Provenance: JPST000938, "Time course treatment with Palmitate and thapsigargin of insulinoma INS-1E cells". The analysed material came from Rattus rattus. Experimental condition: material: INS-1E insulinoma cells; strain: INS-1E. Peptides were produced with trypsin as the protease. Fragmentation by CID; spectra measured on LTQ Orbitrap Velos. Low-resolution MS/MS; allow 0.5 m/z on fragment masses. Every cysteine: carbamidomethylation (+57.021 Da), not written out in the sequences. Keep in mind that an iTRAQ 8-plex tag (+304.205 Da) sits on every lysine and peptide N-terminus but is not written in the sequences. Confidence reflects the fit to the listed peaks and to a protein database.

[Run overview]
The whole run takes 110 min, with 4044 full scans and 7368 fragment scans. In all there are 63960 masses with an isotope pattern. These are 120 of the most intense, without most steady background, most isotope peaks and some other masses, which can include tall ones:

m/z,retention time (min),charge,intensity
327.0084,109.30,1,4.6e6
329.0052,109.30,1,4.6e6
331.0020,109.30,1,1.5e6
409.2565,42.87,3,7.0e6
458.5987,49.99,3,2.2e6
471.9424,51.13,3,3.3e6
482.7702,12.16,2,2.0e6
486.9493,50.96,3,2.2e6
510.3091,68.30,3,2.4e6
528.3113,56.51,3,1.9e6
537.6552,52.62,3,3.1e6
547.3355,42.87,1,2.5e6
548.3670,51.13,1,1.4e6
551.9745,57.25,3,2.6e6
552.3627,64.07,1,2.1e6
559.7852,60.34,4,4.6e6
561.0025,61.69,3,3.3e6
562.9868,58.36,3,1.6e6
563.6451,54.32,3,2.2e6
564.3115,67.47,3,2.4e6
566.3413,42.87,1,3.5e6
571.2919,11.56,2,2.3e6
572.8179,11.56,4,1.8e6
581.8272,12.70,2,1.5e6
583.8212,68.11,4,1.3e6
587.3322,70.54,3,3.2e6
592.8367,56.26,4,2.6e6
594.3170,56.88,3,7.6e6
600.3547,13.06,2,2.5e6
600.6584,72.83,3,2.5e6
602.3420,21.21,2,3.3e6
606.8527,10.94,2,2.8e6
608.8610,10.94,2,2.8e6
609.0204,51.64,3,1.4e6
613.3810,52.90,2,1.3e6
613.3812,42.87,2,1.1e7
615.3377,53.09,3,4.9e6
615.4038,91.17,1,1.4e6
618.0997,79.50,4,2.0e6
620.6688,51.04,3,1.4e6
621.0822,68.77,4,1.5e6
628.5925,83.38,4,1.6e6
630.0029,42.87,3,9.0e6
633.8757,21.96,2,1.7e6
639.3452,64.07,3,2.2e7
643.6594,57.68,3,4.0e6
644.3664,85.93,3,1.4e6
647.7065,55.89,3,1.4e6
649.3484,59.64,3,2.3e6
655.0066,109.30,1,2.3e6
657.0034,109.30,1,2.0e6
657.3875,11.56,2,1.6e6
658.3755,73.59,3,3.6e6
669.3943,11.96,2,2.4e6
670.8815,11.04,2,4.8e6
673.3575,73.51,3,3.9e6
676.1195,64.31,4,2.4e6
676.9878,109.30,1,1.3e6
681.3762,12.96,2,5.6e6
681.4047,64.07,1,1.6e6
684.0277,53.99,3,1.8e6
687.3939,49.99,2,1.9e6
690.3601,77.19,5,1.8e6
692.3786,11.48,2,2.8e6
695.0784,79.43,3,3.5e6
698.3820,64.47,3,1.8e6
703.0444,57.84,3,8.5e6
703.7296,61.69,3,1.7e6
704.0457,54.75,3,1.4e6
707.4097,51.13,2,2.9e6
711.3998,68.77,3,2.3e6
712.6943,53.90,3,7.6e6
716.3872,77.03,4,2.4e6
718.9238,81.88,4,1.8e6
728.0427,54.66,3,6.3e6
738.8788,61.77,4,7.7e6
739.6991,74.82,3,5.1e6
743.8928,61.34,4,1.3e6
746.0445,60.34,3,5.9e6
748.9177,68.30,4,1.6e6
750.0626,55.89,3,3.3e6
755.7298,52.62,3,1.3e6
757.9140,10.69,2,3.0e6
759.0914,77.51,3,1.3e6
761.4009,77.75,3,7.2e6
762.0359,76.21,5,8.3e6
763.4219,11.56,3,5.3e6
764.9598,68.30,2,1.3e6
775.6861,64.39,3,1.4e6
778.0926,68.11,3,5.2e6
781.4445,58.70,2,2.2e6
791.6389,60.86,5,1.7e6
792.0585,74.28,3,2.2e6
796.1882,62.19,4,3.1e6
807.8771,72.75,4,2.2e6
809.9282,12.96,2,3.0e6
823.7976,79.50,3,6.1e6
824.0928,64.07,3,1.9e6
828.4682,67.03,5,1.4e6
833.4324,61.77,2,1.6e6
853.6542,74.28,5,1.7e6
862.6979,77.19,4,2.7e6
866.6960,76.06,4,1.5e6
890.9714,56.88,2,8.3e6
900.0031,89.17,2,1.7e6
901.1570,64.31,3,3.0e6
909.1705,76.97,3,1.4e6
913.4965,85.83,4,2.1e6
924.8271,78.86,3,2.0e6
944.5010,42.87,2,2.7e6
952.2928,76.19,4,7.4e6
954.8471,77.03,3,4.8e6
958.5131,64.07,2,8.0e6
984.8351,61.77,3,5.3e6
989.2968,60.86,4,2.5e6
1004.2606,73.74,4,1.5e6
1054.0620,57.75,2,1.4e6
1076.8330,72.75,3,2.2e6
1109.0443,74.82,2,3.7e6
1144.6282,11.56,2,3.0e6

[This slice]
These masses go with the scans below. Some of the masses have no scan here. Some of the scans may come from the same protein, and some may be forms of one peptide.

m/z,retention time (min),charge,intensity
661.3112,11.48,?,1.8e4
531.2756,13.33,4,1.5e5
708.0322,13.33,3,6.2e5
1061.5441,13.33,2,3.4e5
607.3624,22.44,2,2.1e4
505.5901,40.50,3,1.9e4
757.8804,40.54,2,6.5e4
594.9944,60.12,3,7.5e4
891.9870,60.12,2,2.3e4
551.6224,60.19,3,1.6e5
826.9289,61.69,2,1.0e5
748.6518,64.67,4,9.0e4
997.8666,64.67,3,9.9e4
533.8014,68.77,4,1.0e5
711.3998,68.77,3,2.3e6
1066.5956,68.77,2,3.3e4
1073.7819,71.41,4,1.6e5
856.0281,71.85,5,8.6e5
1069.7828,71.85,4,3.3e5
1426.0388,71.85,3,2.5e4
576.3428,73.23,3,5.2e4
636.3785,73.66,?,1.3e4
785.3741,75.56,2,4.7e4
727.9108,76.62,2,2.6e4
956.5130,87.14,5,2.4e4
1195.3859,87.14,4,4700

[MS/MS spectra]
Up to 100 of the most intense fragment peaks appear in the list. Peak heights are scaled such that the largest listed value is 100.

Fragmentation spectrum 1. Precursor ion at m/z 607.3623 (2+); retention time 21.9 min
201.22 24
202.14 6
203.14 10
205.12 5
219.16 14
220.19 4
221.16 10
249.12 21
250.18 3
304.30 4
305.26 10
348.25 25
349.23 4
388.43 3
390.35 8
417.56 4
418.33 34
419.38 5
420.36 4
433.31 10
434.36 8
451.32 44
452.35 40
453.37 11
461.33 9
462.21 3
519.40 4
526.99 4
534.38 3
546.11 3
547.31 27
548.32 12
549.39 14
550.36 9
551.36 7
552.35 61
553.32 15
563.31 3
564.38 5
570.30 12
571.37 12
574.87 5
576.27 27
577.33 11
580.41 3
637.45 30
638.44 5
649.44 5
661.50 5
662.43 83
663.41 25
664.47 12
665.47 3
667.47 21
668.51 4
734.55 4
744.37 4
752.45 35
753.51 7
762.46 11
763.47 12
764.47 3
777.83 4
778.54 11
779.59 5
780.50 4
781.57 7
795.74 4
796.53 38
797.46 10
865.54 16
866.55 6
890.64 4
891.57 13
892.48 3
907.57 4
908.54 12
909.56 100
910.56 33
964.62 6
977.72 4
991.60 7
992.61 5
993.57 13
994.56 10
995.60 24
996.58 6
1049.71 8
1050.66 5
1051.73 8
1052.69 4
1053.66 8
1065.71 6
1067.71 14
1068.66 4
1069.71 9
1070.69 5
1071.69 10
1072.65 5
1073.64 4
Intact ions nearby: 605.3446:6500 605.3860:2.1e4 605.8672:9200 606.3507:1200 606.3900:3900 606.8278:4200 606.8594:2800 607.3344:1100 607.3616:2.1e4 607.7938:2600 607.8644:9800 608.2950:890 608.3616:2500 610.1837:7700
Likeliest peptide: no reliable match

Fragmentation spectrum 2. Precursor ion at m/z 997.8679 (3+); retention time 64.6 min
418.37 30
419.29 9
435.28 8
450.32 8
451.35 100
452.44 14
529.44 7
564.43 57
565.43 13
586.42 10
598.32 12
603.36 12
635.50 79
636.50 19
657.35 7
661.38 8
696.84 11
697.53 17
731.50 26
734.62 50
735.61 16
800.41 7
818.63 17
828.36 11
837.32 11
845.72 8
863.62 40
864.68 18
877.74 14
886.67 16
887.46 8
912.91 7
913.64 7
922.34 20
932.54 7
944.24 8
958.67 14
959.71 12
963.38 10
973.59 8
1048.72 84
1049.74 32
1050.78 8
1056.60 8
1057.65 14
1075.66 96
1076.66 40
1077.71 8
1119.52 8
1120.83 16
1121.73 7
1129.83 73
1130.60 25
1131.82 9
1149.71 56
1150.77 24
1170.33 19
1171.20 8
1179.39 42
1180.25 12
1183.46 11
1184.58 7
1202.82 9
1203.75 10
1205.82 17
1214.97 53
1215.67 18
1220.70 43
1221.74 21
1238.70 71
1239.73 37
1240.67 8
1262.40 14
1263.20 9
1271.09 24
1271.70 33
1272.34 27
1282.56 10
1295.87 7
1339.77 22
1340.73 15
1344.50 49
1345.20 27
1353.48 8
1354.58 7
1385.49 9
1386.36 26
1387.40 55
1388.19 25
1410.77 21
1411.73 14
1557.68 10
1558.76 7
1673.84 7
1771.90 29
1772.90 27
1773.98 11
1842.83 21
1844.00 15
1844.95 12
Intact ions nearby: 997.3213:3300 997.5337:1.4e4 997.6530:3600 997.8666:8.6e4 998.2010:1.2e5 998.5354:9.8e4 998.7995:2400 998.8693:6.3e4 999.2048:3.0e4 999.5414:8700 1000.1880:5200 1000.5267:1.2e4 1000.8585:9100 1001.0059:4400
Likeliest peptide: IGQGASGTVYTAM[Oxidation]DVATGQEVAIK (confidence 0.99)
From: Serine/threonine-protein kinase PAK 1 (Pak1, P35465, Rattus norvegicus)
Marked peaks: {"y1": 451.35, "b9": 1075.66, "y7": 1048.72, "y3": 635.50, "b20 2+": 1129.83, "b10": 1238.70, "y2": 564.43, "y8": 1149.71, "b22 2+": 1214.97, "y4": 734.62, "y9": 1220.70, "b21 2+": 1179.39, "b9 13C": 1076.66, "y5": 863.62, "b10 13C": 1239.73, "y7 13C": 1049.74, "b1": 418.37, "b15": 1771.90, "b15 13C": 1772.90, "b5": 731.50, "y8 13C": 1150.77, "b23 2+": 1271.09, "b11": 1339.77, "y9 13C": 1221.74, "b16": 1842.83, "b12": 1410.77, "b16 2+": 922.34, "y3 13C": 636.50, "b21-H2O 2+": 1170.33, "y5 13C": 864.68, "b6 or y13-NH3 2+": 818.63, "b22-H2O 2+": 1205.82, "y4 13C": 735.61, "b20-H2O 2+": 1120.83, "b15 2+": 886.67, "b11 13C": 1340.73, "b16 13C": 1844.00, "y14 2+ or b15-H2O 2+": 877.74, "b12 13C": 1411.73, "b9-H2O": 1057.65, "y1 13C": 452.44, "b23-H2O 2+": 1262.40, "y2 13C": 565.43, "b3": 603.36, "b13": 1557.68, "y9-NH3": 1203.75, "b3-NH3": 586.42, "b1 13C": 419.29, "y9-H2O": 1202.82, "y6-H2O": 973.59, "y5-H2O": 845.72, "b16-H2O 2+": 912.91, "b6-H2O": 800.41, "b13 13C": 1558.76}

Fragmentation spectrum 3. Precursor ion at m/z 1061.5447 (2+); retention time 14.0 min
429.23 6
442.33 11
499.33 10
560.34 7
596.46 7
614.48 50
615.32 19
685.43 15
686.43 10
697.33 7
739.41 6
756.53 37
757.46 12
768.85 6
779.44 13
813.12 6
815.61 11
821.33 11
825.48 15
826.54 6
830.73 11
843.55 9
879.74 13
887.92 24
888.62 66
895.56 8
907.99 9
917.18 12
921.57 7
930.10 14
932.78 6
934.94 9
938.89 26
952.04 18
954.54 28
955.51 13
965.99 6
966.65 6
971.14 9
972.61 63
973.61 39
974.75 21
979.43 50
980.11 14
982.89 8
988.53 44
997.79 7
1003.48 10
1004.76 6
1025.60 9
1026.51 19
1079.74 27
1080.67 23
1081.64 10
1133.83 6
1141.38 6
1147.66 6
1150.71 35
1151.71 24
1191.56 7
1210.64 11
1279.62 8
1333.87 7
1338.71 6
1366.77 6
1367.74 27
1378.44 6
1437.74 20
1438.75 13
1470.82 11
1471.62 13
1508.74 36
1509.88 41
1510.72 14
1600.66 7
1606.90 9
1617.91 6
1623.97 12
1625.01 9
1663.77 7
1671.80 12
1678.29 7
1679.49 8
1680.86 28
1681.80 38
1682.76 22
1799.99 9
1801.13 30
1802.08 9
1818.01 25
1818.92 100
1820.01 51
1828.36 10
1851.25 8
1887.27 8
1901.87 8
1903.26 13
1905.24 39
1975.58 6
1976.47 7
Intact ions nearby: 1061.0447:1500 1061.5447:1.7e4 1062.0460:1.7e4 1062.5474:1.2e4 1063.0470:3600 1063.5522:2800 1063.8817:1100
Likeliest peptide: HGDAASEAPSKDTVE (confidence 0.99)
From: Chromogranin-A (Chga, P10354, Rattus norvegicus)
Marked peaks: {"b7": 972.61, "b3": 614.48, "y12 13C": 1509.88, "b7 13C": 973.61, "b5": 756.53, "y12": 1508.74, "y8": 1150.71, "y14": 1680.86, "b7-H2O": 954.54, "y7": 1079.74, "y8 13C": 1151.71, "y7 13C": 1080.67, "y11": 1437.74, "b3 13C": 615.32, "b4": 685.43, "b6-H2O": 825.48, "b7-H2O 13C": 955.51, "y11 13C": 1438.75, "y13": 1623.97, "b5 13C": 757.46, "a6": 815.61, "b1": 442.33, "b11 2+": 830.73, "b2": 499.33, "b6": 843.55, "y13-NH3": 1606.90, "b8-H2O": 1025.60, "y13 13C": 1625.01, "y5": 895.56, "b3-H2O": 596.46, "y10": 1366.77, "y8-NH3": 1133.83}

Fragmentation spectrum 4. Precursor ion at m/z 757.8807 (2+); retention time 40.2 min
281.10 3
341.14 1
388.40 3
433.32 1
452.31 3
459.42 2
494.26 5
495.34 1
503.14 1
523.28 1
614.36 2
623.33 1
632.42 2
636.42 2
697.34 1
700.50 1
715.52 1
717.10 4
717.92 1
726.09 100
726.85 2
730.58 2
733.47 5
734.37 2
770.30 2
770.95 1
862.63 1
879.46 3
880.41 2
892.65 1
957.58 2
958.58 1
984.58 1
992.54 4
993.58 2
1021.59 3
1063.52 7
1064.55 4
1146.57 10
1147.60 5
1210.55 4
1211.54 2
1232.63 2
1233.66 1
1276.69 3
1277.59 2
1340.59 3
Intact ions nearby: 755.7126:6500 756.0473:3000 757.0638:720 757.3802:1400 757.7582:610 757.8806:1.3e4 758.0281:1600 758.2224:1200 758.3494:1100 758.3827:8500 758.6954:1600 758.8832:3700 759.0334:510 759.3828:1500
Likeliest peptide: M[Oxidation]ALQQEGFDR (confidence 0.99)
From: Neuroendocrine convertase 2 (Pcsk2, P28841, Rattus norvegicus)
Marked peaks: {"y9": 1063.52, "y4": 494.26, "y6-H2O": 733.47, "y8": 992.54, "y9 13C": 1064.55, "y7": 879.46, "b6": 1021.59, "b1": 452.31, "b9": 1340.59, "b3": 636.42, "y7 13C": 880.41}

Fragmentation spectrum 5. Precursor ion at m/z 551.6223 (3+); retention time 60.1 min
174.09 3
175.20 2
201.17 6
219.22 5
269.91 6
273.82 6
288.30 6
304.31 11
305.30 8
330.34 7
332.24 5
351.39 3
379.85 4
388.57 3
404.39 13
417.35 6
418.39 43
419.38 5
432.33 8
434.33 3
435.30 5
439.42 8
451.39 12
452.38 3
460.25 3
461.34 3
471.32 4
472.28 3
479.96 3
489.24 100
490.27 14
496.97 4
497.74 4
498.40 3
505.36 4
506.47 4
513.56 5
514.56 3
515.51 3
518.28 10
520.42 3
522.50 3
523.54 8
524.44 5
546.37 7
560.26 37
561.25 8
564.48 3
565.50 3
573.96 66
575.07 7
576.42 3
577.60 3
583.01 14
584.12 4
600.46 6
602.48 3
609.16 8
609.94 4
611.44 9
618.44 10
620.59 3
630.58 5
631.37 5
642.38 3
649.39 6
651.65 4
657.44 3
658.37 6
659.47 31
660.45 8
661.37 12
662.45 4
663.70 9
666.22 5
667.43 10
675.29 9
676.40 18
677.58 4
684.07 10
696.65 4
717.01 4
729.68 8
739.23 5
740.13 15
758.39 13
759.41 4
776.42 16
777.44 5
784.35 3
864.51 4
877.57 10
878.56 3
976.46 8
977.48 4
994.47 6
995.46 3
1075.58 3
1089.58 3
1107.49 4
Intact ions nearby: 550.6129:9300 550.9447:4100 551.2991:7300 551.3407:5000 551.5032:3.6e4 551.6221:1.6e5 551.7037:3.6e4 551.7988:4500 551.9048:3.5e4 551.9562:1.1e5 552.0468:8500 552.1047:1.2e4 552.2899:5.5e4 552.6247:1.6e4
Likeliest peptide: LQIW[Dioxidation]DTAGQER (confidence 0.80)
From: GTP-binding protein Rab-3D (Rab3d, Q63942, Rattus norvegicus) (or a close relative), if the peptide is right
Marked peaks: {"y4": 489.24, "b7-H2O 2+": 573.96, "b1": 418.39, "y5": 560.26, "b3": 659.47, "y7": 776.42, "b10 2+": 740.13, "y4 13C": 490.27, "b7 2+": 583.01, "y7-H2O": 758.39, "y6": 661.37, "y2": 304.31, "y10 2+": 618.44, "b4": 877.57, "b9 2+": 675.29, "b8 2+": 611.44, "y3": 432.33, "y8-H2O": 976.46, "y5 13C": 561.25, "b4 2+": 439.42, "b3 13C": 660.45, "b2": 546.37, "y8": 994.47, "b1 13C": 419.38, "y7 13C": 777.44, "y8 2+": 497.74, "y4-H2O": 471.32, "y6 13C": 662.45, "y9": 1107.49, "y8 13C": 995.46, "b4 13C": 878.56}

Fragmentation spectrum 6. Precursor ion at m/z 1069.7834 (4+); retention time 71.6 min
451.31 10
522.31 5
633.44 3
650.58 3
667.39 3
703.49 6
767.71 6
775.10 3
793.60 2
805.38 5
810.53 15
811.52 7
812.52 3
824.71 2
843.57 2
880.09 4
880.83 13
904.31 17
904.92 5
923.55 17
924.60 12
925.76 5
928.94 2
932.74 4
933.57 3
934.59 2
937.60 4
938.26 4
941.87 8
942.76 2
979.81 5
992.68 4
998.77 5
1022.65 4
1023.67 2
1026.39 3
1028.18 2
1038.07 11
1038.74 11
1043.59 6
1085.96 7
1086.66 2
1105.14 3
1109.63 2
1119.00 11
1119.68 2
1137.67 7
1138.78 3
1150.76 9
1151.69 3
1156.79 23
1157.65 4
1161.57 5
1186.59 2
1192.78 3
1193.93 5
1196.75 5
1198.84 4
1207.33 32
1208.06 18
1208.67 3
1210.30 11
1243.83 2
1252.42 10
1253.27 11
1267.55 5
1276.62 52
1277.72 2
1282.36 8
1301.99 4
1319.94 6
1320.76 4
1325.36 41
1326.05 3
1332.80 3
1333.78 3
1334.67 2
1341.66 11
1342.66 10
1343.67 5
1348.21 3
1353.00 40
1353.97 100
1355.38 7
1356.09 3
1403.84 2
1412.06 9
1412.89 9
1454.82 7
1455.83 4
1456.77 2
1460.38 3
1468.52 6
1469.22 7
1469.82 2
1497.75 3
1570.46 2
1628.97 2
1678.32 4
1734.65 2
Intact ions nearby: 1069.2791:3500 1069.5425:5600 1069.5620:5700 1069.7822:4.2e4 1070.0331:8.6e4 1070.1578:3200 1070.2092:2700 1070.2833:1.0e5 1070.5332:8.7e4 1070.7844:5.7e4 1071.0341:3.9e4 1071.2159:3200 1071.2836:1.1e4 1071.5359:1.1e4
Likeliest peptide: AIVDCGFEHPSEVQHECIPQAILGM[Oxidation]DVLCQAK (confidence 0.99)
From: ATP-dependent RNA helicase DDX39A (Ddx39a, Q5U216, Rattus norvegicus) (or a close relative)
Marked peaks: {"b18 2+": 1207.33, "y5": 923.55, "y4": 810.53, "y5 13C": 924.60, "y9": 1341.66, "b30 3+": 1252.42, "y1": 451.31, "y9 13C": 1342.66, "b10-H2O": 1412.89, "b17 2+": 1150.76, "b22 2+": 1412.06, "y7": 1137.67, "y10": 1454.82, "y4 13C": 811.52, "b4": 703.49, "y2": 522.31, "y6": 1022.65, "y10 13C": 1455.83, "y7 13C": 1138.78, "y6 13C": 1023.67}

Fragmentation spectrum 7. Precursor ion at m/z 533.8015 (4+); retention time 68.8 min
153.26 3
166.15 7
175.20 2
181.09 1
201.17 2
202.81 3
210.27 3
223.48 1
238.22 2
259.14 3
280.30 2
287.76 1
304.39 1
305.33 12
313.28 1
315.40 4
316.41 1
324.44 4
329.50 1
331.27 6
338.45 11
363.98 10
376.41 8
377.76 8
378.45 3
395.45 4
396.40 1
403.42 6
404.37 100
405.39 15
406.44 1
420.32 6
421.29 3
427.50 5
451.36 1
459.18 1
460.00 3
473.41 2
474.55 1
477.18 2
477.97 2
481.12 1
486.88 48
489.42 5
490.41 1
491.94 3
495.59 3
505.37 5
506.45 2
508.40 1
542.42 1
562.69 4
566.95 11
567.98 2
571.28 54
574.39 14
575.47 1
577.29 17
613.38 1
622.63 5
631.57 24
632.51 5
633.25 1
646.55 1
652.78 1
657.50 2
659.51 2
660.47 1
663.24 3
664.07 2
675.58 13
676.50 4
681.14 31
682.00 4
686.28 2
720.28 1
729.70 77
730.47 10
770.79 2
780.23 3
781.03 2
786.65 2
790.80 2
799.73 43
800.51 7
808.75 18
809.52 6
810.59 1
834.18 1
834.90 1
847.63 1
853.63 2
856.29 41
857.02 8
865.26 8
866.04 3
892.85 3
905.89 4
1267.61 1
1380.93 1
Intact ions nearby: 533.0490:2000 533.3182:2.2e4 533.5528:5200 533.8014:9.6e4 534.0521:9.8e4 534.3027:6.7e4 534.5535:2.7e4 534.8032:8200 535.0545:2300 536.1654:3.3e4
Likeliest peptide: VLGTPVETIELTEDRR (confidence 0.99)
From: Multifunctional protein CAD (Cad, A0A8I5ZMM2, Rattus norvegicus)
Marked peaks: {"b1": 404.37, "y12 2+": 729.70, "y15-H2O 3+": 571.28, "y12 3+": 486.88, "y14-H2O 2+": 799.73, "y15-H2O 2+": 856.29, "y11 2+": 681.14, "y10 2+": 631.57, "y14 2+": 808.75, "y15 3+": 577.29, "b1 13C": 405.39, "b3": 574.39, "b4": 675.58, "y9 2+": 566.95, "y15 2+": 865.26, "a1": 376.41, "y2 2+": 166.15, "y2": 331.27, "a2": 489.42, "y6 2+": 395.45, "y7 2+": 460.00, "b4-H2O": 657.50, "b6-H2O": 853.63}

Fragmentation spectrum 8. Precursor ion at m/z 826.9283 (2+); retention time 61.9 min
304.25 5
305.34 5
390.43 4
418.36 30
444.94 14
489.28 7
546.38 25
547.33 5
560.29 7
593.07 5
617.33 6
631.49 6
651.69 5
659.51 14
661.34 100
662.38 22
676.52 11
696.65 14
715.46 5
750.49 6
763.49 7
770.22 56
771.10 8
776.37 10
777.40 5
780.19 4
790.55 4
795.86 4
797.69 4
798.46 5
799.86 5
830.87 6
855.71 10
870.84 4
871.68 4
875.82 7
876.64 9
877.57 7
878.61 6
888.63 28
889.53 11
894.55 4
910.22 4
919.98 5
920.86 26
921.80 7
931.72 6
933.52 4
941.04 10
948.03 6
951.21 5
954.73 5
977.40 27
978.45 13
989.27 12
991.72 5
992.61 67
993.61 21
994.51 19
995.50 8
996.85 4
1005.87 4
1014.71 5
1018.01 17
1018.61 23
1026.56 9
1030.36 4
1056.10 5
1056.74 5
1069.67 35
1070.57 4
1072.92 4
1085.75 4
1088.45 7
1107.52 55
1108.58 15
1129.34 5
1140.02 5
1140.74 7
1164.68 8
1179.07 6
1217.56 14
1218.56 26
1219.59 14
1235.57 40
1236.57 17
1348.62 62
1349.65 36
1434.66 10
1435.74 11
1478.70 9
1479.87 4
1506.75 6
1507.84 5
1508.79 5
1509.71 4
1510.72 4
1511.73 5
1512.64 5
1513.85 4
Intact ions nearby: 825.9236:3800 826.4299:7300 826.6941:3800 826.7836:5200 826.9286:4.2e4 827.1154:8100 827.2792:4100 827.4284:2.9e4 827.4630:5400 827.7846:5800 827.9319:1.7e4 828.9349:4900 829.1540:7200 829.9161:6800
Likeliest peptide: LQIW[Dioxidation]DTAGQER (confidence 0.80)
From: GTP-binding protein Rab-3D (Rab3d, Q63942, Rattus norvegicus) (or a close relative), if the peptide is right
Marked peaks: {"y6": 661.34, "b5": 992.61, "y9": 1107.52, "y10": 1235.57, "b1": 418.36, "y8-NH3": 977.40, "y10-NH3": 1218.56, "b2": 546.38, "y6 13C": 662.38, "b5 13C": 993.61, "y10 13C": 1236.57, "y9 13C": 1108.58, "b3": 659.51, "y10-NH3 13C": 1219.59, "y10-H2O": 1217.56, "y8-NH3 13C": 978.45, "y7": 776.37, "b10": 1478.70, "b7": 1164.68, "y4": 489.28, "y5": 560.29, "b4": 877.57, "a3": 631.49, "y2": 304.25, "y7 13C": 777.40, "b2 13C": 547.33, "a1": 390.43, "b10 13C": 1479.87}

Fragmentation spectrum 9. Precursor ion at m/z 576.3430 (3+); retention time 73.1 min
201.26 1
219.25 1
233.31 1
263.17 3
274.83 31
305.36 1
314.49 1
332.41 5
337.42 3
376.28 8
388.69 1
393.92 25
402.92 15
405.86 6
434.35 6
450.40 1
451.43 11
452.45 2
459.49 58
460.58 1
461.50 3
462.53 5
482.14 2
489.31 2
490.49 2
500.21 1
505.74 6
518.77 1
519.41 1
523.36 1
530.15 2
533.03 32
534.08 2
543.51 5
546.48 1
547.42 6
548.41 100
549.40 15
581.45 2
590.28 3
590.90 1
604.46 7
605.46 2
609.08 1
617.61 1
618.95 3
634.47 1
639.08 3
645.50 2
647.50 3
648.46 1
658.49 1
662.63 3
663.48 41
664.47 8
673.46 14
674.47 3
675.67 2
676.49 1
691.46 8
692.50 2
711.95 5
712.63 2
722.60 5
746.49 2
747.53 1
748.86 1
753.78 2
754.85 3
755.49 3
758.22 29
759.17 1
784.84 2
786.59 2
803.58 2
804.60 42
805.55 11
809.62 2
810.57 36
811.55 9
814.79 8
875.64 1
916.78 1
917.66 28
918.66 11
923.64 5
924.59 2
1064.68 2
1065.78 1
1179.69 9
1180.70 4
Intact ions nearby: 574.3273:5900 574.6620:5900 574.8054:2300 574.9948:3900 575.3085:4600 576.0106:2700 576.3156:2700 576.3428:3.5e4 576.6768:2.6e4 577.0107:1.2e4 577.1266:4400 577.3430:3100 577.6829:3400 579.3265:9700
Likeliest peptide: EVASLLFDPK (confidence 0.99)
From: HEAT repeat-containing protein 1 (Heatr1, M0R3U0, Rattus norvegicus)
Marked peaks: {"y2": 548.41, "b6 2+": 459.49, "b5": 804.60, "y3": 663.48, "y4": 810.57, "b7 2+": 533.03, "y2 2+": 274.83, "b6": 917.66, "b5-H2O 2+": 393.92, "b5 2+": 402.92, "y2 13C": 549.40, "b4-H2O": 673.46, "y1": 451.43, "b6 13C": 918.66, "b5 13C": 805.55, "y4 13C": 811.55, "b8": 1179.69, "b4": 691.46, "y3 13C": 664.47, "b3": 604.46, "y4 2+": 405.86, "y3 2+": 332.41, "y5": 923.64, "y5 2+": 462.53, "b8 13C": 1180.70, "b4-H2O 13C": 674.47, "y9 2+": 647.50, "b7": 1064.68, "b3 13C": 605.46, "b4 13C": 692.50, "y5 13C": 924.59, "y1 13C": 452.45, "b7 13C": 1065.78}

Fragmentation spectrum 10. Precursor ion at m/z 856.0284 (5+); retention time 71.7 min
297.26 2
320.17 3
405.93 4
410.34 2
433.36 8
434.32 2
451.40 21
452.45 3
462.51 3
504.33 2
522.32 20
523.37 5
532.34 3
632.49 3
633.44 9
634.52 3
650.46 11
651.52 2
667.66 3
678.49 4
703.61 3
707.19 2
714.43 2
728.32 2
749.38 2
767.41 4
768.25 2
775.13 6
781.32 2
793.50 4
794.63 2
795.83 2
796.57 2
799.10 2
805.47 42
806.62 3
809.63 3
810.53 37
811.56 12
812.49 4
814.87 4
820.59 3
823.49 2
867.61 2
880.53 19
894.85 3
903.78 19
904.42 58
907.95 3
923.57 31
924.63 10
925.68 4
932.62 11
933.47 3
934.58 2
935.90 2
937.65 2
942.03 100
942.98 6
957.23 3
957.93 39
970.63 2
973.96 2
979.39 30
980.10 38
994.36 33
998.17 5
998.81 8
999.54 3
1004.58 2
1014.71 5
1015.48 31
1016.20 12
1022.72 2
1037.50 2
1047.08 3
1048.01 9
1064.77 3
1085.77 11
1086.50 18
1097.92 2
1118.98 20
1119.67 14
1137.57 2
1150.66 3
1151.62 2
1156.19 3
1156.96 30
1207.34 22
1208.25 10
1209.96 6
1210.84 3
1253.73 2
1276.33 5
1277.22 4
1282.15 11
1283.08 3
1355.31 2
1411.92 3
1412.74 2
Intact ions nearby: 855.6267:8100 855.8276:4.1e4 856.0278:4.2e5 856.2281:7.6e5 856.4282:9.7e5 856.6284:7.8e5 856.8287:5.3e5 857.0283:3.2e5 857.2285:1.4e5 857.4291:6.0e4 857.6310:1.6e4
Same neutral mass as scan 6, at another charge and at about the same time. The peaks in common include scan 6's b4, b18 2+, y1, y2, y4, y5 and y6.
Likeliest peptide: AIVDCGFEHPSEVQHECIPQAILGM[Oxidation]DVLCQAK (confidence 0.99)
From: ATP-dependent RNA helicase DDX39A (Ddx39a, Q5U216, Rattus norvegicus) (or a close relative)
Marked peaks: {"b18 3+": 805.47, "y4": 810.53, "y5": 923.57, "b23 3+": 979.39, "b18 2+": 1207.34, "y1": 451.40, "y2": 522.32, "b21 3+": 903.78, "y7-H2O or y26 3+": 1119.67, "y4 13C": 811.56, "y14 2+": 932.62, "y3": 650.46, "b26 3+": 1085.77, "y5 13C": 924.63, "y3-NH3": 633.44, "y1-H2O": 433.36, "y2 13C": 523.37, "y4-NH3": 793.50, "y1 13C": 452.45, "b4": 703.61, "y3-H2O": 632.49, "y3-NH3 13C": 634.52, "y4-NH3 13C": 794.63, "y3 13C": 651.52, "y6": 1022.72, "y2-H2O": 504.33}

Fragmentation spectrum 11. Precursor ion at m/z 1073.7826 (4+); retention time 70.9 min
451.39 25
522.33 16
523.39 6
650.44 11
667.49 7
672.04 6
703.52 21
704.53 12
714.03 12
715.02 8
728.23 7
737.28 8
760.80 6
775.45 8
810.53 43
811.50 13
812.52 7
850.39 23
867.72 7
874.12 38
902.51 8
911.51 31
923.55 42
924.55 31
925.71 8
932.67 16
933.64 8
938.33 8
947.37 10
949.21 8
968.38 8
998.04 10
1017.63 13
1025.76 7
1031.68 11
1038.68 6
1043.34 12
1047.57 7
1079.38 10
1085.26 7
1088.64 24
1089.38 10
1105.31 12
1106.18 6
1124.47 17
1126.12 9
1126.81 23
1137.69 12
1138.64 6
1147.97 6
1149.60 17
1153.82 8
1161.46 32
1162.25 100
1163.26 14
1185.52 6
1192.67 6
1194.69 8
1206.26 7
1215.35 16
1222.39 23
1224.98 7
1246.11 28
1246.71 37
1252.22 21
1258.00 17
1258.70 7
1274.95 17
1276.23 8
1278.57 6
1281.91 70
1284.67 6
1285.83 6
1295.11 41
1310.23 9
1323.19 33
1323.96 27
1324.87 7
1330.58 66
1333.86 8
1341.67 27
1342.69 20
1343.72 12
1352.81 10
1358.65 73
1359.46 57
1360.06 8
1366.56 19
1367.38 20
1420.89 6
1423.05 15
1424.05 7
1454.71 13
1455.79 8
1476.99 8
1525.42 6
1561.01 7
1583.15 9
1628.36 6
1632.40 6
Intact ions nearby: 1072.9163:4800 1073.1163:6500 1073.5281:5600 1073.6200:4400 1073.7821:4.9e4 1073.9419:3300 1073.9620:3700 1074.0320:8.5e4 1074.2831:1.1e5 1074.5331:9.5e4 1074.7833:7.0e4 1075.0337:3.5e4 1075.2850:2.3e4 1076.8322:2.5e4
Likeliest peptide: AIVDCGFEHPSEVQH[Oxidation]ECIPQAILGM[Oxidation]DVLCQAK (confidence 0.15); else AIVDCGFEHP[Oxidation]SEVQHECIPQAILGM[Oxidation]DVLCQAK (confidence 0.15)
The fragments leave the site open.
From: ATP-dependent RNA helicase DDX39A (Ddx39a, Q5U216, Rattus norvegicus) (or a close relative), if the peptide is right
Marked peaks (top candidate): {"y4": 810.53, "y5": 923.55, "y5 13C": 924.55, "y9": 1341.67, "y1": 451.39, "b4": 703.52, "y9 13C": 1342.69, "b17-H2O 2+": 1149.60, "y2": 522.33, "y14 2+": 932.67, "b18 2+": 1215.35, "y10": 1454.71, "y4 13C": 811.50, "b4 13C": 704.53, "y7": 1137.69, "y3": 650.44, "y10 13C": 1455.79, "b6-H2O": 902.51, "b9 2+": 667.49, "b18-H2O 2+": 1206.26, "y7 13C": 1138.64, "y8": 1284.67, "y2 13C": 523.39}

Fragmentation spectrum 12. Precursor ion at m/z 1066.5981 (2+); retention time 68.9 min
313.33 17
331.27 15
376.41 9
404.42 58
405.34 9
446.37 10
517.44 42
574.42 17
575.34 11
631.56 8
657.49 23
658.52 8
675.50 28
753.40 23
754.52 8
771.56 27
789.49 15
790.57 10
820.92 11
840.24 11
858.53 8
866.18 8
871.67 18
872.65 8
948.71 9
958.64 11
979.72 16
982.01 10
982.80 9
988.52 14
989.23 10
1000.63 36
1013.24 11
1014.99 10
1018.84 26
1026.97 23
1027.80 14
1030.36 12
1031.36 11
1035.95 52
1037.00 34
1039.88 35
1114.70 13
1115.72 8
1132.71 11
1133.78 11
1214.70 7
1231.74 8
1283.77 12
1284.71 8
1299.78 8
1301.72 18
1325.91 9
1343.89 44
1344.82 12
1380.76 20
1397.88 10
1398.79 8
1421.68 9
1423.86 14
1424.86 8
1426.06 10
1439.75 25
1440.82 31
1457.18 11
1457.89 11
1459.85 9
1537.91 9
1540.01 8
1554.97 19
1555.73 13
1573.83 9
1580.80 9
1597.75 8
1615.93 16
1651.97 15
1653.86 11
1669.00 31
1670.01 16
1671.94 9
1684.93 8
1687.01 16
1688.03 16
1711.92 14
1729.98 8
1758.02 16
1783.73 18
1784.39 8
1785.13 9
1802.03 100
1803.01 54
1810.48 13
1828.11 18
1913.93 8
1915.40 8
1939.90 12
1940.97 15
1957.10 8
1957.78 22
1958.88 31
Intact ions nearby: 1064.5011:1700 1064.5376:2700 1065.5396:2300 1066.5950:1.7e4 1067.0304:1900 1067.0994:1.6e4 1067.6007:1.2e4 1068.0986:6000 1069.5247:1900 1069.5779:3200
Same neutral mass as scan 7, in a different charge state and at about the same time. Recurring here: that scan's b1, b3, b4, y2 and y10 2+.
Likeliest peptide: VLGTPVETIELTEDRR (confidence 0.99)
From: Multifunctional protein CAD (Cad, A0A8I5ZMM2, Rattus norvegicus)
Marked peaks: {"b14": 1802.03, "b1": 404.42, "b14 13C": 1803.01, "b10": 1343.89, "b2": 517.44, "b7": 1000.63, "y12-NH3": 1440.82, "b13-H2O": 1669.00, "b4": 675.50, "b4-H2O": 657.49, "b6": 871.67, "y2-H2O": 313.33, "b3": 574.42, "b13-H2O 13C": 1670.01, "b13": 1687.01, "b13 13C": 1688.03, "y14": 1615.93, "b15 2+": 979.72, "y6": 789.49, "y2": 331.27, "y15-NH3": 1711.92, "b10 13C": 1344.82, "y9": 1132.71, "y4": 575.34, "y12": 1457.89, "y6 13C": 790.57, "y3": 446.37, "b1 13C": 405.34, "a1": 376.41, "b10-H2O": 1325.91, "y10 2+": 631.56, "b12-H2O": 1540.01, "b6 13C": 872.65, "b4-H2O 13C": 658.52, "y14-H2O": 1597.75, "b9": 1214.70}

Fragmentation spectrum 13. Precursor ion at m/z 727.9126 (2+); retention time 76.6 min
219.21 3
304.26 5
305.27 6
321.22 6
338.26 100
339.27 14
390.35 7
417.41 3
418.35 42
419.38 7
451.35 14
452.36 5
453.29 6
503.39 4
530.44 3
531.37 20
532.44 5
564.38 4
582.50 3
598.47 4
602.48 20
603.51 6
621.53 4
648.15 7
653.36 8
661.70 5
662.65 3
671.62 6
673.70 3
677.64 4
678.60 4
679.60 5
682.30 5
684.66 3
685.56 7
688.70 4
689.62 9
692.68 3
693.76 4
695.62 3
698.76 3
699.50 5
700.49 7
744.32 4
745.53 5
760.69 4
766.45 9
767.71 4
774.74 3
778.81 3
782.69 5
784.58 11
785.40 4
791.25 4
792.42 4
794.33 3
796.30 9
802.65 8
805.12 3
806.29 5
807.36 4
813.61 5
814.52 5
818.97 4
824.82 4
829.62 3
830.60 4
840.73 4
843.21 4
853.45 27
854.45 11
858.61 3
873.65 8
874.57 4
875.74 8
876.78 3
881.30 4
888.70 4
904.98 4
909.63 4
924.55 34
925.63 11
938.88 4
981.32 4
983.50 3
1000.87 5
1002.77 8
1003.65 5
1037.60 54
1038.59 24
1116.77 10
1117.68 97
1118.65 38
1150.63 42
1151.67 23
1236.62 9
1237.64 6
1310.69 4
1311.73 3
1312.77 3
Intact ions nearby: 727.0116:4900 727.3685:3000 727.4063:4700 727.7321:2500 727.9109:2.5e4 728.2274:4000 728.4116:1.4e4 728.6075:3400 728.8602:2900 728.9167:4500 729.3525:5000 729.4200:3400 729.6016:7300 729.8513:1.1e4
Likeliest peptide: LLASIAEDYR (confidence 0.99)
From: GTPase activating protein and VPS9 domains 1 (Gapvd1, A0A8I5Y674, Rattus norvegicus)
Marked peaks: {"y2": 338.26, "b8": 1117.68, "y9": 1037.60, "b1": 418.35, "b8 13C": 1118.65, "y8": 924.55, "y7": 853.45, "y9 13C": 1038.59, "b3": 602.48, "b2": 531.37, "b5-H2O": 784.58, "y8 13C": 925.63, "y7 13C": 854.45, "b4": 689.62, "y6": 766.45, "y5": 653.36, "b6": 873.65, "b5": 802.65, "b7": 1002.77, "a1": 390.35, "b1 13C": 419.38, "b3 13C": 603.51, "y2-NH3": 321.22, "y3": 453.29, "b7 13C": 1003.65, "b2 13C": 532.44, "a2": 503.39, "b5-H2O 13C": 785.40, "b6 13C": 874.57, "y4-H2O": 564.38}

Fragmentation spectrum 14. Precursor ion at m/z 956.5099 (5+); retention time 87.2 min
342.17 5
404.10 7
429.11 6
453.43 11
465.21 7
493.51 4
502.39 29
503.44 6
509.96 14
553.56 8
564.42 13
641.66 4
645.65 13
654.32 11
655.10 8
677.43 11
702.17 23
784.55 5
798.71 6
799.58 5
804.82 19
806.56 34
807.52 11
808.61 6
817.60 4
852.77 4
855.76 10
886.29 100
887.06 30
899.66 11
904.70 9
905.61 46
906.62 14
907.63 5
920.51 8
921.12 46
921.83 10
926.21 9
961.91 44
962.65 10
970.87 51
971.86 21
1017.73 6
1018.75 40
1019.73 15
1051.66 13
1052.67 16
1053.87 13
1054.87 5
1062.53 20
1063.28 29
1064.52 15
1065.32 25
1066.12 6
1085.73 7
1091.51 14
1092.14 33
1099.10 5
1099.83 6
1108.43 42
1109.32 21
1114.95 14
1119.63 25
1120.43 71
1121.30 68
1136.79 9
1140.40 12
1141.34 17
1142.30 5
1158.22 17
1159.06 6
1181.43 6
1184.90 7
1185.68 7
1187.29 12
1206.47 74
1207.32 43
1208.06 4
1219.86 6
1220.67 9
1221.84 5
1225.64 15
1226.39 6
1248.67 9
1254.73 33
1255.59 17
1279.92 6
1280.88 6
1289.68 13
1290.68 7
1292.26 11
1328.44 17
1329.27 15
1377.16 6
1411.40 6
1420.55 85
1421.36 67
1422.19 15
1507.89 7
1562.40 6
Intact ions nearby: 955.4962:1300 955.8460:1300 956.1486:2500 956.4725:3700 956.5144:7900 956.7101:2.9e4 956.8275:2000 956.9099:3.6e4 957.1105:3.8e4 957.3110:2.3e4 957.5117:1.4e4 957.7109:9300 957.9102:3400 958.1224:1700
Likeliest peptide: CVLEVISDSLSKPSPM[Oxidation]PVSPECLETLQGDERVLSILR (confidence 0.99)
From: Chromogranin-A (Chga, P10354, Rattus norvegicus)
Marked peaks: {"y25 2+": 1420.55, "y21 2+": 1206.47, "y27 3+": 1120.43, "b12 2+": 970.87, "b5": 905.61, "y19 2+": 1108.43, "b6": 1018.75, "b4": 806.56, "y31 3+": 1254.73, "y21 3+": 804.82, "y23 2+": 1328.44, "y30 3+": 1225.64, "b6 13C": 1019.73, "y26 3+": 1091.51, "b5 13C": 906.62, "b2": 564.42, "b9-H2O": 1289.68, "y29 3+": 1187.29, "b3": 677.43, "b4 13C": 807.52, "y32 3+": 1292.26, "b8": 1220.67, "b7 2+": 553.56, "b9-H2O 13C": 1290.68, "b1": 465.21, "b11": 1507.89, "b16 2+": 1184.90, "y25-H2O 2+": 1411.40, "y7 2+": 429.11, "b8 13C": 1221.84, "y8 2+": 493.51}

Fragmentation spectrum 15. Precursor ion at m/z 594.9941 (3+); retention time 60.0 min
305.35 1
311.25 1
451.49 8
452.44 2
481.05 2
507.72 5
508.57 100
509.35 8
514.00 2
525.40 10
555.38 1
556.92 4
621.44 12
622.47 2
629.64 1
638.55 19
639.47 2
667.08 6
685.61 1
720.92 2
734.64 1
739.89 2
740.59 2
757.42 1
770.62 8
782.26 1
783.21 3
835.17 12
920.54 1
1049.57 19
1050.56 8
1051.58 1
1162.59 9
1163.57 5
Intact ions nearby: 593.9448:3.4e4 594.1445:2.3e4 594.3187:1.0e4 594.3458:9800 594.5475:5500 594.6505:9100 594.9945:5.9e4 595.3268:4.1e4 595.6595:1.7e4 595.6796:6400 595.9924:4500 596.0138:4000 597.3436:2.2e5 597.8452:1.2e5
Likeliest peptide: SYDSYEILGK (confidence 0.99)
From: UTP20 small subunit processome component (Utp20, F1LXT3, Rattus norvegicus)
Marked peaks: {"y2": 508.57, "b8 2+": 638.55, "b6": 1049.57, "y3": 621.44, "b6 2+": 525.40, "b7": 1162.59, "b6 13C": 1050.56, "y1": 451.49, "b9 2+": 667.08, "b7 13C": 1163.57, "y3 13C": 622.47, "y1 13C": 452.44, "b5": 920.54}

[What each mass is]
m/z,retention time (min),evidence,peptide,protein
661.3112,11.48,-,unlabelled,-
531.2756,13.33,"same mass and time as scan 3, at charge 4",HGDAASEAPSKDTVE,Chga
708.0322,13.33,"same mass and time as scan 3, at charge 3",HGDAASEAPSKDTVE,Chga
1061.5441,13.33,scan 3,HGDAASEAPSKDTVE,Chga
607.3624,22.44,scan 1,unlabelled,-
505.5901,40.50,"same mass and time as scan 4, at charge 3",M[Oxidation]ALQQEGFDR,Pcsk2
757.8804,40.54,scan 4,M[Oxidation]ALQQEGFDR,Pcsk2
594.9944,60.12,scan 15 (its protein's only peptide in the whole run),SYDSYEILGK,Utp20 (rests on one peptide)
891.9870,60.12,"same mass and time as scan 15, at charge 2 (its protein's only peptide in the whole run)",SYDSYEILGK,Utp20 (rests on one peptide)
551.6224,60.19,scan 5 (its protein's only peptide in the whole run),LQIW[Dioxidation]DTAGQER (uncertain),"Rab3d (or a close relative), if the peptide is right (rests on one peptide)"
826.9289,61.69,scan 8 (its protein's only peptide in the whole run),LQIW[Dioxidation]DTAGQER (uncertain),"Rab3d (or a close relative), if the peptide is right (rests on one peptide)"
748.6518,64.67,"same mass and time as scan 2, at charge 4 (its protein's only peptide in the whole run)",IGQGASGTVYTAM[Oxidation]DVATGQEVAIK,Pak1 (rests on one peptide)
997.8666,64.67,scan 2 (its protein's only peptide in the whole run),IGQGASGTVYTAM[Oxidation]DVATGQEVAIK,Pak1 (rests on one peptide)
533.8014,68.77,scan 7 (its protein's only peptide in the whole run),VLGTPVETIELTEDRR,Cad (rests on one peptide)
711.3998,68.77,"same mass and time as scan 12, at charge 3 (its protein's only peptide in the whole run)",VLGTPVETIELTEDRR,Cad (rests on one peptide)
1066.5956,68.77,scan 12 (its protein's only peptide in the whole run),VLGTPVETIELTEDRR,Cad (rests on one peptide)
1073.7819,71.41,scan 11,AIVDCGFEHPSEVQH[Oxidation]ECIPQAILGM[Oxidation]DVLCQAK (only a guess),"Ddx39a (or a close relative), if the peptide is right"
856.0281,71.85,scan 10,AIVDCGFEHPSEVQHECIPQAILGM[Oxidation]DVLCQAK,Ddx39a (or a close relative)
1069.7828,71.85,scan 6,AIVDCGFEHPSEVQHECIPQAILGM[Oxidation]DVLCQAK,Ddx39a (or a close relative)
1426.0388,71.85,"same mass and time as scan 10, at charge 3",AIVDCGFEHPSEVQHECIPQAILGM[Oxidation]DVLCQAK,Ddx39a (or a close relative)
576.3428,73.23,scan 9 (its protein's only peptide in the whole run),EVASLLFDPK,Heatr1 (rests on one peptide)
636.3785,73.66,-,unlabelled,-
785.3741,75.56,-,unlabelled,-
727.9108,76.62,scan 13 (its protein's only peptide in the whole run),LLASIAEDYR,Gapvd1 (rests on one peptide)
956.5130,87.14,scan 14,CVLEVISDSLSKPSPM[Oxidation]PVSPECLETLQGDERVLSILR,Chga
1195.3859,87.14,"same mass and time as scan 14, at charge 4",CVLEVISDSLSKPSPM[Oxidation]PVSPECLETLQGDERVLSILR,Chga

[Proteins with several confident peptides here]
- Scans 3 and 14: 2 peptides of Chromogranin-A (Chga, P10354, Rattus norvegicus). These scans cover residues 35-71 and 132-146 of its 466 residues.